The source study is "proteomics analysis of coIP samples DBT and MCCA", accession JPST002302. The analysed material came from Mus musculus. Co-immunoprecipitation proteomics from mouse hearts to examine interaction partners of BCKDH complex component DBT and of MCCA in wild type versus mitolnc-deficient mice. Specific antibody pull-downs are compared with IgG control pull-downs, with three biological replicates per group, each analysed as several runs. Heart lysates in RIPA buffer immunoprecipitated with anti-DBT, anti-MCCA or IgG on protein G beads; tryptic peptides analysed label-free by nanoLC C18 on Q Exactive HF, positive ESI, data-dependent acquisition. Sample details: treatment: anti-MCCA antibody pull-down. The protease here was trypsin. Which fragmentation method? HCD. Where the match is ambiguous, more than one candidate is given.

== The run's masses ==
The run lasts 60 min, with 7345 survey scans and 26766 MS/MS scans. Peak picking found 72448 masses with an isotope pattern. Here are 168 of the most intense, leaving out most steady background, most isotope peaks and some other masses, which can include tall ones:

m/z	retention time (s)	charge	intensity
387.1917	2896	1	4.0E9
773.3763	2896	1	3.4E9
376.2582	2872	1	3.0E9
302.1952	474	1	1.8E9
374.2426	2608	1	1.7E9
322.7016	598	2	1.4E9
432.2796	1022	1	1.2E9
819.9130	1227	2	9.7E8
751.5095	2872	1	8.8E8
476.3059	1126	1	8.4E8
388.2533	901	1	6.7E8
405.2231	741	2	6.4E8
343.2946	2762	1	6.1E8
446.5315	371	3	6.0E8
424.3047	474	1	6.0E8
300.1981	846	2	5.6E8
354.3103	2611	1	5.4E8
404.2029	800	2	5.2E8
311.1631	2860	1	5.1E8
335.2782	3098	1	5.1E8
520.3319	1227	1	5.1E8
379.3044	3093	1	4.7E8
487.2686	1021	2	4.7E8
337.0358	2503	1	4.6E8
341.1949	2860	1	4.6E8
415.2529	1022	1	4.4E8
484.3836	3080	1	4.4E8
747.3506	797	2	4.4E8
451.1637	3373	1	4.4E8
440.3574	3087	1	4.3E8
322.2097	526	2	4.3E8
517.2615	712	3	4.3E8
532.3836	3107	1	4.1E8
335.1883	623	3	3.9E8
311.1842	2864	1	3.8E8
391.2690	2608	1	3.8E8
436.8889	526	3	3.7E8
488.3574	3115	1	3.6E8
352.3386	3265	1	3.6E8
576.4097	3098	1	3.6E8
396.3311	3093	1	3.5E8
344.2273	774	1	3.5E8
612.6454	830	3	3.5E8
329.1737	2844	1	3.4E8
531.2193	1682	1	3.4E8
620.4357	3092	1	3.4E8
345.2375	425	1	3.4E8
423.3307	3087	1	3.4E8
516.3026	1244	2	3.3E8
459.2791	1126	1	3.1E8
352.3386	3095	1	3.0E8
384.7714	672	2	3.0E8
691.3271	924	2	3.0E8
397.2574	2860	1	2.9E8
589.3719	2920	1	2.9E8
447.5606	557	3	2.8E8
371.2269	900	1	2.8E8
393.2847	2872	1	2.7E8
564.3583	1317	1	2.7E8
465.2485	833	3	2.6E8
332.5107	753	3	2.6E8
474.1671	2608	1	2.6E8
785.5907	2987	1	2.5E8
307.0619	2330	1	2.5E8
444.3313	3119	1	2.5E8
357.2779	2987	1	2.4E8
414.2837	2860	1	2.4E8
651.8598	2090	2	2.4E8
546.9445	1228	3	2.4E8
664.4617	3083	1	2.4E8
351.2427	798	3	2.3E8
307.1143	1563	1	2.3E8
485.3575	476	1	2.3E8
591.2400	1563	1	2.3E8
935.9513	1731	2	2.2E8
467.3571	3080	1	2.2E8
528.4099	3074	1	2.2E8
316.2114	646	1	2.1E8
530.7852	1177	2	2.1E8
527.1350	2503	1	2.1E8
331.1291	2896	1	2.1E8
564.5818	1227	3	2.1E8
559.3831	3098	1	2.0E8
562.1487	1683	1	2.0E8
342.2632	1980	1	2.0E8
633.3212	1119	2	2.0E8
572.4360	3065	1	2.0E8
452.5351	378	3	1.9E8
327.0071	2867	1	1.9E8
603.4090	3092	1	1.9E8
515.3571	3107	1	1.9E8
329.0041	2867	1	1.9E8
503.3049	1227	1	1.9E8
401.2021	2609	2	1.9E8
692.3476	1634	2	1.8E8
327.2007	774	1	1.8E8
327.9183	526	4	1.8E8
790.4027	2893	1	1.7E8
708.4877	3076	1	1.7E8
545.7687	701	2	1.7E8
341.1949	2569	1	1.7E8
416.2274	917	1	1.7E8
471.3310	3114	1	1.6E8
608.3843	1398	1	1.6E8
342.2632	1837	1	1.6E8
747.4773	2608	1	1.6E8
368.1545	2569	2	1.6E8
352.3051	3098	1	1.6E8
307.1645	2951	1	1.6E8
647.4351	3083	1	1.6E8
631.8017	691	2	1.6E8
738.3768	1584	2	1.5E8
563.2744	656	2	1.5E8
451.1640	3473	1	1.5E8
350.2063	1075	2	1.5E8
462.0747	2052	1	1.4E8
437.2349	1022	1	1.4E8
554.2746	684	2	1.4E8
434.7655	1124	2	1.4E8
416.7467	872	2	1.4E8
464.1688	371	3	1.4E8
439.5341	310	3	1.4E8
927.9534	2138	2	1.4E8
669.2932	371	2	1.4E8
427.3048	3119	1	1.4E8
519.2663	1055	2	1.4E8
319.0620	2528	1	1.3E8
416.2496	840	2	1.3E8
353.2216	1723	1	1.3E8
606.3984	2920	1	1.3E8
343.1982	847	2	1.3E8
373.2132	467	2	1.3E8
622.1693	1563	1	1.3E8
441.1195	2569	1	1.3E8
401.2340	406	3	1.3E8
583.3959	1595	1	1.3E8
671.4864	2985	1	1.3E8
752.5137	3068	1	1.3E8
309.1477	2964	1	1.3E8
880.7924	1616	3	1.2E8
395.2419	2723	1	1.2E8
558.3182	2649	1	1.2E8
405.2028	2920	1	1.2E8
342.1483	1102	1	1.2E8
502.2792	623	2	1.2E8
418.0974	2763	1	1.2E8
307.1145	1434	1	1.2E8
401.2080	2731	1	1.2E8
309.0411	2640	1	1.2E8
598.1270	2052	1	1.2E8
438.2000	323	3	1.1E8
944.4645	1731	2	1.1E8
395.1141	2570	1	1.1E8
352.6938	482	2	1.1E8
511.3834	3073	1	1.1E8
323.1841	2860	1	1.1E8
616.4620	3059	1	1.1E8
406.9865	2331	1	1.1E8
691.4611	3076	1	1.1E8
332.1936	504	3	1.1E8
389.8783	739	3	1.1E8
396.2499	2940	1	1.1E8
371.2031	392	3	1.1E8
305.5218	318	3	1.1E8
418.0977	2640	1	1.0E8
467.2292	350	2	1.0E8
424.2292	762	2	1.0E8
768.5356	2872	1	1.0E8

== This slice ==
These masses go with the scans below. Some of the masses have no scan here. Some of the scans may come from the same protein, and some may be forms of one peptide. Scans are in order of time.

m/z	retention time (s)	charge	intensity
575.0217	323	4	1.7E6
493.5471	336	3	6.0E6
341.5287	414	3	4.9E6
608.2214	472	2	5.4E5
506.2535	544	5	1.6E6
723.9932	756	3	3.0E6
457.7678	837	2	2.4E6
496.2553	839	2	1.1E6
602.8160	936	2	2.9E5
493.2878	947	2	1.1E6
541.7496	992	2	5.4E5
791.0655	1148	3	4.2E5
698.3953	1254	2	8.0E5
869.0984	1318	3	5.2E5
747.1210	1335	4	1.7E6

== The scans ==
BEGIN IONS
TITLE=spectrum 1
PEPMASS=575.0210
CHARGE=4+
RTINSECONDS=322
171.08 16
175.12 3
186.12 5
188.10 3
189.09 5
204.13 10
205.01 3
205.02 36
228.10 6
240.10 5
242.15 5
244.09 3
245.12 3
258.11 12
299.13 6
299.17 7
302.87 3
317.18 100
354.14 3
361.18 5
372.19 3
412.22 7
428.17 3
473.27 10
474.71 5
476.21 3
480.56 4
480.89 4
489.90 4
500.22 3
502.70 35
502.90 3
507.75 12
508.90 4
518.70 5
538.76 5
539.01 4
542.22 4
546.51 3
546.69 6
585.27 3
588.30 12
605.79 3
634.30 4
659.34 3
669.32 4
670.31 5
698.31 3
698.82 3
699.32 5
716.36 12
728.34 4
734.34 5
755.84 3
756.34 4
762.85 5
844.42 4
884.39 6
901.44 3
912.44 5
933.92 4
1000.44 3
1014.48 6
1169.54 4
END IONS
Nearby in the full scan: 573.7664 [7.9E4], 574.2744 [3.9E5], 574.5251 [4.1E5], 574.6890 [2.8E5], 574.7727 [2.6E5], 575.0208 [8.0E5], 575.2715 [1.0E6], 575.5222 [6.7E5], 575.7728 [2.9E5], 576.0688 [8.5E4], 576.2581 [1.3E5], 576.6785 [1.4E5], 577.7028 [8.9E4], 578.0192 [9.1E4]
Peptide call: GGP[+15.9949]GSP[+15.9949]GP[+15.9949]KGEKGEP[+15.9949]GGAGADGVP[+15.9949]GK, 70%; something unlisted, 30%
Protein: Collagen alpha-1(III) chain (Col3a1, P08121), if the peptide is right
Ions assigned: internal GP[+15.9949] at 171.08, y2-H2O at 186.12, y2 at 204.13, b3 at 228.10, internal P[+15.9949]GS-H2O at 240.10, internal P[+15.9949]K at 242.15, internal GAD at 244.09, internal P[+15.9949]GS at 258.11, internal P[+15.9949]GGA at 299.13, y3-H2O at 299.17, y3 at 317.18, b5-H2O at 354.14, internal GEKG at 372.19, internal P[+15.9949]GP[+15.9949]K at 412.22, internal P[+15.9949]GSP[+15.9949]G at 428.17, y5 at 473.27, b11-H2O²⁺ at 476.21, y12²⁺ at 507.75, b7 at 542.22, y24⁴⁺ at 546.51, y6 at 588.30, y7 at 659.34, b15²⁺ at 698.82, b15²⁺ 13C at 699.32, y8 at 716.36, y24³⁺ at 728.34, b17²⁺ at 755.84, b17²⁺ 13C at 756.34, y10 at 844.42, y11 at 901.44, y12 at 1014.48

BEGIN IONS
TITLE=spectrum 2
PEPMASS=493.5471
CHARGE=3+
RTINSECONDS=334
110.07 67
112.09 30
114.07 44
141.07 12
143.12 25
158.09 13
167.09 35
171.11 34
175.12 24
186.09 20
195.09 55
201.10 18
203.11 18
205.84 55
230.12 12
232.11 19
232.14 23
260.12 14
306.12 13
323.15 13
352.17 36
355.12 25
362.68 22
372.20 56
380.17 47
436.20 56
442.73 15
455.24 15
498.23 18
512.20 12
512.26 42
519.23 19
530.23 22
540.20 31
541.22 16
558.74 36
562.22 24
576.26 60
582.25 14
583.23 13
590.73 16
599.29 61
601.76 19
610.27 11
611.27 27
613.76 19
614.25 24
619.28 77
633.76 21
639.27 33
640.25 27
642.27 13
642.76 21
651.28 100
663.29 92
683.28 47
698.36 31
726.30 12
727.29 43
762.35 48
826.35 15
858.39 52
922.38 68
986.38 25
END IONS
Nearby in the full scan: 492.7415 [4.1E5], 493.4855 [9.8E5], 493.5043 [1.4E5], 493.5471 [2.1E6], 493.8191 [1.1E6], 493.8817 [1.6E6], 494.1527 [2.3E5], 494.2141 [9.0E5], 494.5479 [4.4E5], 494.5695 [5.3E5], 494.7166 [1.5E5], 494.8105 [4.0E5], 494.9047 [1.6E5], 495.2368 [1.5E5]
Peptide call: IGQGHC[+57.0215]VSGM[+15.9949]GM[+15.9949]GR, 99%
Protein: Fibrillin-1 (Fbn1, Q61554)
Ions assigned: imm. H at 110.07, imm. R-NH3 at 112.09, a2 at 143.12, y1-NH3 at 158.09, b2 at 171.11, y1 at 175.12, y2 at 232.14, internal QGH at 323.15, internal GHC[+57.0215] at 355.12, y4-CH4SO at 372.20, internal GQGH at 380.17, y4 at 436.20, y5-CH4SO at 519.23, y10-CH4SO²⁺ at 530.23, y11-CH4SO²⁺ at 558.74, y10²⁺ at 562.22, y6-CH4SO at 576.26, y5 at 583.23, y11²⁺ at 590.73, y6 at 640.25, y13-CH4SO²⁺ at 651.28, y7-CH4SO at 663.29, y13²⁺ at 683.28, y7 at 727.29, y8-CH4SO at 762.35, y8 at 826.35, y9-CH4SO at 922.38, y9 at 986.38

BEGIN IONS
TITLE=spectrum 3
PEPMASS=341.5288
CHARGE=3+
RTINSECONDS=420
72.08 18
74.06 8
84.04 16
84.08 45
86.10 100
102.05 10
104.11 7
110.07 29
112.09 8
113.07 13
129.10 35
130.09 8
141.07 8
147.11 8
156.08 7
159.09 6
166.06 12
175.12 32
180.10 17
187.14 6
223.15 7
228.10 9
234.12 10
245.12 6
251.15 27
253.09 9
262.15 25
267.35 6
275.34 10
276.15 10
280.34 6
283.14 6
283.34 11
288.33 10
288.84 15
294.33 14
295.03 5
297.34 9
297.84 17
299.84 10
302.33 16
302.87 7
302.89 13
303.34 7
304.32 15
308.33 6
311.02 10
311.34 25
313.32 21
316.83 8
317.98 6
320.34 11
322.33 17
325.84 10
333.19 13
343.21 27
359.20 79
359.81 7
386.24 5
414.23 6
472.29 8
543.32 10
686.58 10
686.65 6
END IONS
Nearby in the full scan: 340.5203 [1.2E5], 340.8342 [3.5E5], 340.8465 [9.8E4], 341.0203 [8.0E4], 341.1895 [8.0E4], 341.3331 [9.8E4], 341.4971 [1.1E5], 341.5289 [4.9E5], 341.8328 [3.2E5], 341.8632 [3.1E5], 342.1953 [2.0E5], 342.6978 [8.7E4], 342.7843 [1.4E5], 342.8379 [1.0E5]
Peptide call: KLGDHLPSR, 99%
Protein: Patatin-like phospholipase domain-containing protein 2 (Pnpla2, Q8BJ56)
Ions assigned: imm. K-NH3 at 84.08, imm. L/I at 86.10, imm. H at 110.07, imm. R-NH3 at 112.09, y1 at 175.12, y3²⁺ at 180.10, y2-NH3 at 245.12, y2 at 262.15, b5²⁺ at 276.15, y3 at 359.20, a4 at 386.24, b4 at 414.23, y4 at 472.29

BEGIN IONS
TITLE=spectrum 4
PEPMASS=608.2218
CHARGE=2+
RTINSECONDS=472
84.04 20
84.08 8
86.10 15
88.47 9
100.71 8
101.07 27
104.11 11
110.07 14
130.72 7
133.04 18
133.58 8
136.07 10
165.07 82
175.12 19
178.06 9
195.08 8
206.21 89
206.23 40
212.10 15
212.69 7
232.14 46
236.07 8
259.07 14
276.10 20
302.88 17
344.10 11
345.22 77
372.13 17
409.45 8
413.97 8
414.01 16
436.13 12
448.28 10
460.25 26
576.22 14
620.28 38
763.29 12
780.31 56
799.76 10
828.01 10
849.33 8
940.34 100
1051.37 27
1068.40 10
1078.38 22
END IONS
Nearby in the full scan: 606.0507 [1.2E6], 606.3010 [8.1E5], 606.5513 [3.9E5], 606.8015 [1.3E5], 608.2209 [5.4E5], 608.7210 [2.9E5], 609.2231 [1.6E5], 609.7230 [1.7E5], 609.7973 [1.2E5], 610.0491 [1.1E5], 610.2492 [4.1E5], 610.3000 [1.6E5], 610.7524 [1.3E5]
Peptide call: M[+15.9949]QC[+57.0215]C[+57.0215]C[+57.0215]DLGR, 99%
Protein: Fibrillin-1 (Fbn1, Q61554)
Ions assigned: imm. Q-NH3 at 84.04, imm. L/I at 86.10, imm. Q at 101.07, imm. C(cam) at 133.04, y1 at 175.12, b2-CH4SO at 212.10, y2 at 232.14, b2-NH3 at 259.07, b2 at 276.10, y3 at 345.22, b3-CH4SO at 372.13, b3 at 436.13, y4 at 460.25, precursor-CH4SO²⁺ at 576.22, y5 at 620.28, y6-NH3 at 763.29, y6 at 780.31, y7 at 940.34, y8-NH3 at 1051.37, y8 at 1068.40

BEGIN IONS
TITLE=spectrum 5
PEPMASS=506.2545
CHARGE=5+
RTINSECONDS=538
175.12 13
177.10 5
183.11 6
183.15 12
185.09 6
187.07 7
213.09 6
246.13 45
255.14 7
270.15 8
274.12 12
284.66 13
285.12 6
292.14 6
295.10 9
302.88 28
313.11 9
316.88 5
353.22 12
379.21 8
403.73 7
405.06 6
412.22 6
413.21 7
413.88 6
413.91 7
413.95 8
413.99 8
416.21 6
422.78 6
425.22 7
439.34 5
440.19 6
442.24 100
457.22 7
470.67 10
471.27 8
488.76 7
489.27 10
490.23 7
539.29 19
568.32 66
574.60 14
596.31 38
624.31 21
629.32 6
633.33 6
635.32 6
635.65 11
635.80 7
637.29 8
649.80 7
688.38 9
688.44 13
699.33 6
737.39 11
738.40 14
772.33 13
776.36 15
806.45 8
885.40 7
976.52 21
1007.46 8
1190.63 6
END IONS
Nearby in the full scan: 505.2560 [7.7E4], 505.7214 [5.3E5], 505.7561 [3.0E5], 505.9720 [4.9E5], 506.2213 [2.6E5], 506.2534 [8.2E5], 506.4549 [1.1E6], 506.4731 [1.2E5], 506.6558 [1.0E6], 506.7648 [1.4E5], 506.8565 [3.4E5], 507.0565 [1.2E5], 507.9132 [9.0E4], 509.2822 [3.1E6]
Peptide call: GPVGPHGPP[+15.9949]GKDGTSGHP[+15.9949]GPIGPP[+15.9949]GPR, 35%; something unlisted, 65%
Protein: Collagen alpha-1(III) chain (Col3a1, P08121), if the peptide is right
Ions assigned: y1 at 175.12, y2-NH3 at 255.14, y5²⁺ at 270.15, internal GPH at 292.14, y8²⁺ at 403.73, y4-NH3 at 425.22, y4 at 442.24, y10²⁺ at 488.76, y5 at 539.29, b19³⁺ at 574.60, y6 at 596.31, y13²⁺ at 629.32, b16-NH3²⁺ at 699.33, b17²⁺ at 776.36, y8 at 806.45, y10 at 976.52

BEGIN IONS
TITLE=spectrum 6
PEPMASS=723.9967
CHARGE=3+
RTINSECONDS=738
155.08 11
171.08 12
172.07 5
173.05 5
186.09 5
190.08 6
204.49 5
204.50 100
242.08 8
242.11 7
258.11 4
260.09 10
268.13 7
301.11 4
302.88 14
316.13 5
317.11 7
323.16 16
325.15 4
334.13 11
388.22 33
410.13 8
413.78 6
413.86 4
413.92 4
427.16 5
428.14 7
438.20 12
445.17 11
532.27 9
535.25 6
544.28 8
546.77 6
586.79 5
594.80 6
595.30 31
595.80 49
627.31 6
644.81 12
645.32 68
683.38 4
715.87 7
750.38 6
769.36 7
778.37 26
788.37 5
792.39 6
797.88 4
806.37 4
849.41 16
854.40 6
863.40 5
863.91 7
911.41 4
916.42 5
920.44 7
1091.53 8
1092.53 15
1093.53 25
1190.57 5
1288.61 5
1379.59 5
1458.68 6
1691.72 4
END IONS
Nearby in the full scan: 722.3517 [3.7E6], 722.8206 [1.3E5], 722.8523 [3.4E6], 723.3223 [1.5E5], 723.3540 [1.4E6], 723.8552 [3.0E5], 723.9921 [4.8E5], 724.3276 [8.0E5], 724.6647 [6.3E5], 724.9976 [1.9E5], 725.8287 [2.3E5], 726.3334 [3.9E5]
Peptide call: GSDGQP[+15.9949]GPP[+15.9949]GPP[+15.9949]GTAGFP[+15.9949]GSP[+15.9949]GAK, 70%; something unlisted, 30%
Protein: Collagen alpha-1(III) chain (Col3a1, P08121), if the peptide is right
Ions assigned: b3-H2O at 242.08, internal P[+15.9949]GA at 242.11, internal P[+15.9949]GS at 258.11, b3 at 260.09, internal P[+15.9949]GP at 268.13, internal DGQ at 301.11, b4 at 317.11, y7²⁺ at 323.16, internal GPP[+15.9949]G at 325.15, y4 at 388.22, b5-H2O at 427.16, b5-NH3 at 428.14, internal P[+15.9949]GPP[+15.9949]G at 438.20, b5 at 445.17, y6 at 532.27, internal P[+15.9949]GPP[+15.9949]GP at 535.25, y7-H2O at 627.31, y14²⁺ at 644.81, y7 at 645.32, y17-H2O²⁺ at 769.36, y17²⁺ at 778.37, y8 at 792.39, y9 at 849.41, y19-H2O²⁺ at 854.40, y10 at 920.44, y14 at 1288.61, y16 at 1458.68

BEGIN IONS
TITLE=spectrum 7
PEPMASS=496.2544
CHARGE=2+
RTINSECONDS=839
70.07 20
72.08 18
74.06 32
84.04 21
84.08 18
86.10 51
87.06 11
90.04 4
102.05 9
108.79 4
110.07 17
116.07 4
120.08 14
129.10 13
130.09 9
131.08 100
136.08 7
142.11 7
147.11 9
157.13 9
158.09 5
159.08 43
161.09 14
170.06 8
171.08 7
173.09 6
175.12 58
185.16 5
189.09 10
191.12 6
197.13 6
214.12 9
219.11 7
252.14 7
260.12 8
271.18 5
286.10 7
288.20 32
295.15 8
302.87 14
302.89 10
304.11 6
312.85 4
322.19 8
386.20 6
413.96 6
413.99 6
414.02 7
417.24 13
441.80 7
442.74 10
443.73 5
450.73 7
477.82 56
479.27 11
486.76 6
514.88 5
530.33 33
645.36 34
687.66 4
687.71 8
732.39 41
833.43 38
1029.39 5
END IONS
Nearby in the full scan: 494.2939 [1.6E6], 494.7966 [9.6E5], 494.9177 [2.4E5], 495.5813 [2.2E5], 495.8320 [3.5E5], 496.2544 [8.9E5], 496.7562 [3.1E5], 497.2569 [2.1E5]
Peptide call: SATSDLELR, 99%
Protein: Striated muscle-specific serine/threonine-protein kinase (Speg, Q62407)
Ions assigned: imm. T at 74.06, imm. E-H2O at 84.04, imm. L/I at 86.10, imm. E at 102.05, a2 at 131.08, y1-NH3 at 158.09, b2 at 159.08, internal TS-CO at 161.09, internal TS-H2O at 171.08, internal AT at 173.09, y1 at 175.12, internal TS at 189.09, b3 at 260.12, y2-NH3 at 271.18, internal TSD-H2O at 286.10, y2 at 288.20, internal TSD at 304.11, y3 at 417.24, y8-H2O²⁺ at 443.73, y4 at 530.33, y5 at 645.36, y6 at 732.39, y7 at 833.43

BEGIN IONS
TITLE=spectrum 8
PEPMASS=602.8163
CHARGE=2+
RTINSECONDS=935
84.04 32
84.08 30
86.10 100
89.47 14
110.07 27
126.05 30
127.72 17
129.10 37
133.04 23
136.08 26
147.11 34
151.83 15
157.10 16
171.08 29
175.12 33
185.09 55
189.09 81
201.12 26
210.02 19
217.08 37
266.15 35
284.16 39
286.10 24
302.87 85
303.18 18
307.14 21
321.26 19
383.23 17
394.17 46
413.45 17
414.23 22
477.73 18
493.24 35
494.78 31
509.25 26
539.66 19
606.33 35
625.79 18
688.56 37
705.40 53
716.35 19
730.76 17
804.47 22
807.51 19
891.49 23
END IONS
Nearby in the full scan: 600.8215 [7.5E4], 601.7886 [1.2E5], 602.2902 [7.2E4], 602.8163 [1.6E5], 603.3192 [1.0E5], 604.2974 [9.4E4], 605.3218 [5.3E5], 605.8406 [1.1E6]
Peptide call: SEPSVVIVSC[+57.0215]K, 99%
Protein: Striated muscle-specific serine/threonine-protein kinase (Speg, Q62407)
Ions assigned: imm. E-H2O at 84.04, imm. K-NH3 at 84.08, imm. L/I at 86.10, y1-H2O at 129.10, imm. C(cam) at 133.04, y1 at 147.11, a2 at 189.09, b2 at 217.08, internal PSV-H2O at 266.15, internal PSV at 284.16, y2 at 307.14, y3 at 394.17, y4 at 493.24, y9²⁺ at 494.78, y5 at 606.33, y6 at 705.40, y7 at 804.47, y8 at 891.49

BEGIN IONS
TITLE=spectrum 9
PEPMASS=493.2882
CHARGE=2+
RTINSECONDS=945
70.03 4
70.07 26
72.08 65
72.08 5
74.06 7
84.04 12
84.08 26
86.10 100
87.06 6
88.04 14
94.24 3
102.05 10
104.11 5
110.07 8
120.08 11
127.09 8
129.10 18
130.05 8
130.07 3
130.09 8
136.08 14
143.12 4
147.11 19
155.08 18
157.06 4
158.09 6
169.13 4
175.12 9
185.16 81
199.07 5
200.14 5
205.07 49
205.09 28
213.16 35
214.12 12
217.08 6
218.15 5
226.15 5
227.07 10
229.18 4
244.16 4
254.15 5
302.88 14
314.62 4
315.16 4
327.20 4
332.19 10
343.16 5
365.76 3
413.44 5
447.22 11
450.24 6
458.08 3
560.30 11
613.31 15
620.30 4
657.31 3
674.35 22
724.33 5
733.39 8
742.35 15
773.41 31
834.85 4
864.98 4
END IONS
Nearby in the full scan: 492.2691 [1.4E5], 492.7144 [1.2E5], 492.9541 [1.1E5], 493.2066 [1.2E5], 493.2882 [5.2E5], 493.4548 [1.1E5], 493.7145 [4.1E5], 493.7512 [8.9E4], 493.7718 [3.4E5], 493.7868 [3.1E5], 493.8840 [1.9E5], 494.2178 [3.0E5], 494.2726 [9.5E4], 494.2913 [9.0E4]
Peptide call: LVVNIDNAK, 99%
Ions assigned: imm. V at 72.08, imm. K-NH3 at 84.08, imm. L/I at 86.10, imm. N at 87.06, imm. D at 88.04, y1-H2O at 129.10, y1-NH3 at 130.09, y1 at 147.11, a2 at 185.16, y2-H2O at 200.14, b2 at 213.16, internal VN at 214.12, y2 at 218.15, y3-NH3 at 315.16, internal VNI at 327.20, y3 at 332.19, internal NID at 343.16, y4 at 447.22, y5 at 560.30, y6-NH3 at 657.31, y6 at 674.35, y7 at 773.41

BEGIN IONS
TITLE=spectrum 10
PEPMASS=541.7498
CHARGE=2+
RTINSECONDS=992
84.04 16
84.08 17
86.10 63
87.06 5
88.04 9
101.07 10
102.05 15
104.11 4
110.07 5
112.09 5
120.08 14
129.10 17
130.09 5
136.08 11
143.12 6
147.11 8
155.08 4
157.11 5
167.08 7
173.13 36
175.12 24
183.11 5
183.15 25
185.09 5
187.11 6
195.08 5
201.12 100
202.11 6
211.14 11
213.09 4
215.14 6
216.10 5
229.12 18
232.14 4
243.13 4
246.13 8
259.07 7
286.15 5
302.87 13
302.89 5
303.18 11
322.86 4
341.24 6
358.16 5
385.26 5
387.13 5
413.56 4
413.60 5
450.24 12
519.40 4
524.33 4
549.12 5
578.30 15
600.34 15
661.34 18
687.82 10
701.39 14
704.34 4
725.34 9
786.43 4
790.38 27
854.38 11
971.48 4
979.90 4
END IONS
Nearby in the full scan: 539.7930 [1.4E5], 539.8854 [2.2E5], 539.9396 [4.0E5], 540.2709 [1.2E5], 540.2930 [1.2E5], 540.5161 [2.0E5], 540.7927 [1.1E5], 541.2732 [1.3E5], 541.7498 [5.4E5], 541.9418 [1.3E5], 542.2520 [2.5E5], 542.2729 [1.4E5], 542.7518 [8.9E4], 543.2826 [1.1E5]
Peptide call: DLEM[+15.9949]QFQR, 99%
Protein: Carnitine O-palmitoyltransferase 1, muscle isoform (Cpt1b, Q924X2)
Ions assigned: imm. E-H2O at 84.04, imm. L/I at 86.10, a1 at 88.04, imm. Q at 101.07, imm. E at 102.05, imm. R-NH3 at 112.09, imm. F at 120.08, y1-H2O at 157.11, y1 at 175.12, a2 at 201.12, internal LE-CO at 215.14, b2 at 229.12, internal LE at 243.13, y2-NH3 at 286.15, y2 at 303.18, b3 at 358.16, y3 at 450.24, y4 at 578.30, y5-CH4SO at 661.34, y5 at 725.34, y6-CH4SO at 790.38, y6 at 854.38

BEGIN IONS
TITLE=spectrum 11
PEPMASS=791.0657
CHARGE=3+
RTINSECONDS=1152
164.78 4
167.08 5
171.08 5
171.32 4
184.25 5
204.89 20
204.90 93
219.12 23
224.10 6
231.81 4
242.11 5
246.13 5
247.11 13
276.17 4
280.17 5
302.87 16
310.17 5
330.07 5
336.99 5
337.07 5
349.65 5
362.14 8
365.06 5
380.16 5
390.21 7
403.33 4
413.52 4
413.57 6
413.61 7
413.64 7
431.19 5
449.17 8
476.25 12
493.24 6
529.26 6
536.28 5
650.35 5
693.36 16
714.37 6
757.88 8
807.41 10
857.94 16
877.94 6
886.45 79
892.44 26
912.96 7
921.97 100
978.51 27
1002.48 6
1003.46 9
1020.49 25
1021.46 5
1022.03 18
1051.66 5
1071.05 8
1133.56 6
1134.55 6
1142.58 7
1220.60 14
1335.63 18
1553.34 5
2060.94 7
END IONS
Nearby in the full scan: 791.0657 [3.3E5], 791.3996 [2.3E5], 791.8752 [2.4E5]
Peptide call: SSGPSLAGTVESRPQTPLSEASGR, 90%
Protein: Striated muscle-specific serine/threonine-protein kinase (Speg, Q62407)
Ions assigned: internal SGP-H2O at 224.10, internal SGP at 242.11, y4 at 390.21, b6 at 529.26, y13²⁺ at 693.36, y14²⁺ at 757.88, y15²⁺ at 807.41, y16²⁺ at 857.94, y17²⁺ at 886.45, y18-H2O²⁺ at 912.96, y18²⁺ at 921.97, y19²⁺ at 978.51, y20²⁺ at 1022.03, y11 at 1142.58
Probably co-isolated: M[+15.9949]VDSLQTSLDAETR [z=2] - b2 at 247.11, y2 at 276.17, b3 at 362.14, b4 at 449.17, y4 at 476.25, y8 at 892.44, y9 at 1020.49, y12 at 1335.63

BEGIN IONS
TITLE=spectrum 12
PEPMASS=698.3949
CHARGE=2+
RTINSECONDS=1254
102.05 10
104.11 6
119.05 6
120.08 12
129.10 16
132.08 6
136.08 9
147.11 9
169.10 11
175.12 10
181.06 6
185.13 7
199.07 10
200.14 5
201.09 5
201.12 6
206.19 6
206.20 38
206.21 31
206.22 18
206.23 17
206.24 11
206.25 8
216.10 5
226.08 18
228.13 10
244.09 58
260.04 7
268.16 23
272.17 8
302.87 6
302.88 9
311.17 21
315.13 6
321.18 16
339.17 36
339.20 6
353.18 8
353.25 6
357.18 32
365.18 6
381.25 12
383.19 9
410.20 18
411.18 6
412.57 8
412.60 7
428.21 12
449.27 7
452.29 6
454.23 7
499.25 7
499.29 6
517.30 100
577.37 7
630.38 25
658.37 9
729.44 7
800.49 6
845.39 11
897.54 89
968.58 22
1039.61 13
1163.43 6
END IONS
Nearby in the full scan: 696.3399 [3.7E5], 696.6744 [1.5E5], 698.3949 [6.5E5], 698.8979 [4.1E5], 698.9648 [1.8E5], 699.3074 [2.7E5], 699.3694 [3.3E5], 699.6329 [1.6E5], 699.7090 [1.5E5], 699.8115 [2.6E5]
Peptide call: ENLAAPAVLPVSSK, 99%
Protein: Nascent polypeptide-associated complex subunit alpha, muscle-specific form (Naca, P70670)
Ions assigned: a1 at 102.05, y1-H2O at 129.10, y1 at 147.11, internal AP at 169.10, internal LA at 185.13, internal NL-CO at 200.14, a2 at 216.10, b2-H2O at 226.08, internal NL at 228.13, b2 at 244.09, internal PAV at 268.16, internal AAPA at 311.17, y3 at 321.18, b3-H2O at 339.17, internal APAV at 339.20, b3 at 357.18, internal PAVL at 381.25, b4-H2O at 410.20, b4-NH3 at 411.18, b4 at 428.21, y9²⁺ at 449.27, b5 at 499.25, y5-H2O at 499.29, y5 at 517.30, internal PAVLPV at 577.37, y6 at 630.38, y7 at 729.44, y8 at 800.49, y9 at 897.54, y10 at 968.58, y11 at 1039.61

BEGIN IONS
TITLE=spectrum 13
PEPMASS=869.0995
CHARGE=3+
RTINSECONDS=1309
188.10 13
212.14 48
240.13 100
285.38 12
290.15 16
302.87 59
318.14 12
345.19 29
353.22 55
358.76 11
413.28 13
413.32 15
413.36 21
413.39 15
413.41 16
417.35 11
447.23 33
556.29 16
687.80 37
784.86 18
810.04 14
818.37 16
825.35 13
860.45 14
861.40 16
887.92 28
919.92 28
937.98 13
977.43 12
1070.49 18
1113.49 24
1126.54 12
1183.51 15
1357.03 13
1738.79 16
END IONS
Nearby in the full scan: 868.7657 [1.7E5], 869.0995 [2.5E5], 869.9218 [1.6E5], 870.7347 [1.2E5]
Peptide call: unknown

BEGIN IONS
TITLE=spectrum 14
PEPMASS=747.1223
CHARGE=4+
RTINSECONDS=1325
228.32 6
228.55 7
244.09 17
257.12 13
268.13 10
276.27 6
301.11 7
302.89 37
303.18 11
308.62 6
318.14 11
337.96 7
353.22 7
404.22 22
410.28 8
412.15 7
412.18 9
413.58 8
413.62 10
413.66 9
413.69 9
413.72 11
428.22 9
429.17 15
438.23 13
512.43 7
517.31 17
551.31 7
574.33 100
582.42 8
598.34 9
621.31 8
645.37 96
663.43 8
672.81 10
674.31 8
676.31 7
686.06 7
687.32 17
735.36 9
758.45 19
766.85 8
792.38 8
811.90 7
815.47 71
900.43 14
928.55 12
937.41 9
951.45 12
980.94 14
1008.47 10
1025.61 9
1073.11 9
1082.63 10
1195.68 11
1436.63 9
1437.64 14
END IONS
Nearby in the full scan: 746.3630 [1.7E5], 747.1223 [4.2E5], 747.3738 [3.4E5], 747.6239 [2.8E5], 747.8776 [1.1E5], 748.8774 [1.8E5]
Peptide call: GDAGQP[+15.9949]GEKGPP[+15.9949]GAQGPP[+15.9949]GSP[+15.9949]GPLGIAGLTGAR, 30%; something unlisted, 70%
Protein: Collagen alpha-1(III) chain (Col3a1, P08121), if the peptide is right
Ions assigned: b3 at 244.09, internal AGQ at 257.12, internal GPP[+15.9949] at 268.13, b4 at 301.11, y3 at 303.18, y4 at 404.22, b5-NH3 at 412.15, internal P[+15.9949]GEK at 428.22, b5 at 429.17, internal P[+15.9949]GPLG at 438.23, y5 at 517.31, y6 at 574.33, y13²⁺ at 598.34, y7 at 645.37, y8 at 758.45, y9 at 815.47, y10 at 928.55, b22²⁺ at 980.94, y11 at 1025.61, y12 at 1082.63, y13 at 1195.68, b16 at 1436.63, b16 13C at 1437.64

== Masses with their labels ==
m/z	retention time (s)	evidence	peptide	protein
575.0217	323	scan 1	GGP[+15.9949]GSP[+15.9949]GP[+15.9949]KGEKGEP[+15.9949]GGAGADGVP[+15.9949]GK (uncertain)	Col3a1, if the peptide is right
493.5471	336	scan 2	IGQGHC[+57.0215]VSGM[+15.9949]GM[+15.9949]GR	Fbn1
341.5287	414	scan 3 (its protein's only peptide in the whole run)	KLGDHLPSR	Pnpla2 (rests on one peptide)
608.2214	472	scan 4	M[+15.9949]QC[+57.0215]C[+57.0215]C[+57.0215]DLGR	Fbn1
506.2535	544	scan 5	GPVGPHGPP[+15.9949]GKDGTSGHP[+15.9949]GPIGPP[+15.9949]GPR (only a guess)	Col3a1, if the peptide is right
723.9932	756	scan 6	GSDGQP[+15.9949]GPP[+15.9949]GPP[+15.9949]GTAGFP[+15.9949]GSP[+15.9949]GAK (uncertain)	Col3a1, if the peptide is right
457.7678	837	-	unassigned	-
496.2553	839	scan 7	SATSDLELR	Speg
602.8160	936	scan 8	SEPSVVIVSC[+57.0215]K	Speg
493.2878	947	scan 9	LVVNIDNAK	-
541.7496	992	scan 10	DLEM[+15.9949]QFQR	Cpt1b
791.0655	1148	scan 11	SSGPSLAGTVESRPQTPLSEASGR	Speg
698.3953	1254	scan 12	ENLAAPAVLPVSSK	Naca
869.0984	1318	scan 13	unassigned	-
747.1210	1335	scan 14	GDAGQP[+15.9949]GEKGPP[+15.9949]GAQGPP[+15.9949]GSP[+15.9949]GPLGIAGLTGAR (only a guess)	Col3a1, if the peptide is right

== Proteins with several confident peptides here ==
- Scans 2 and 4: 2 peptides of Fibrillin-1 (Fbn1, Q61554). These scans cover residues 356-364 and 2683-2696 of its 2873 residues.
- Scans 7, 8 and 11: 3 peptides of Striated muscle-specific serine/threonine-protein kinase (Speg, Q62407). These scans cover residues 364-387, 490-498 and 2629-2639 of its 3262 residues.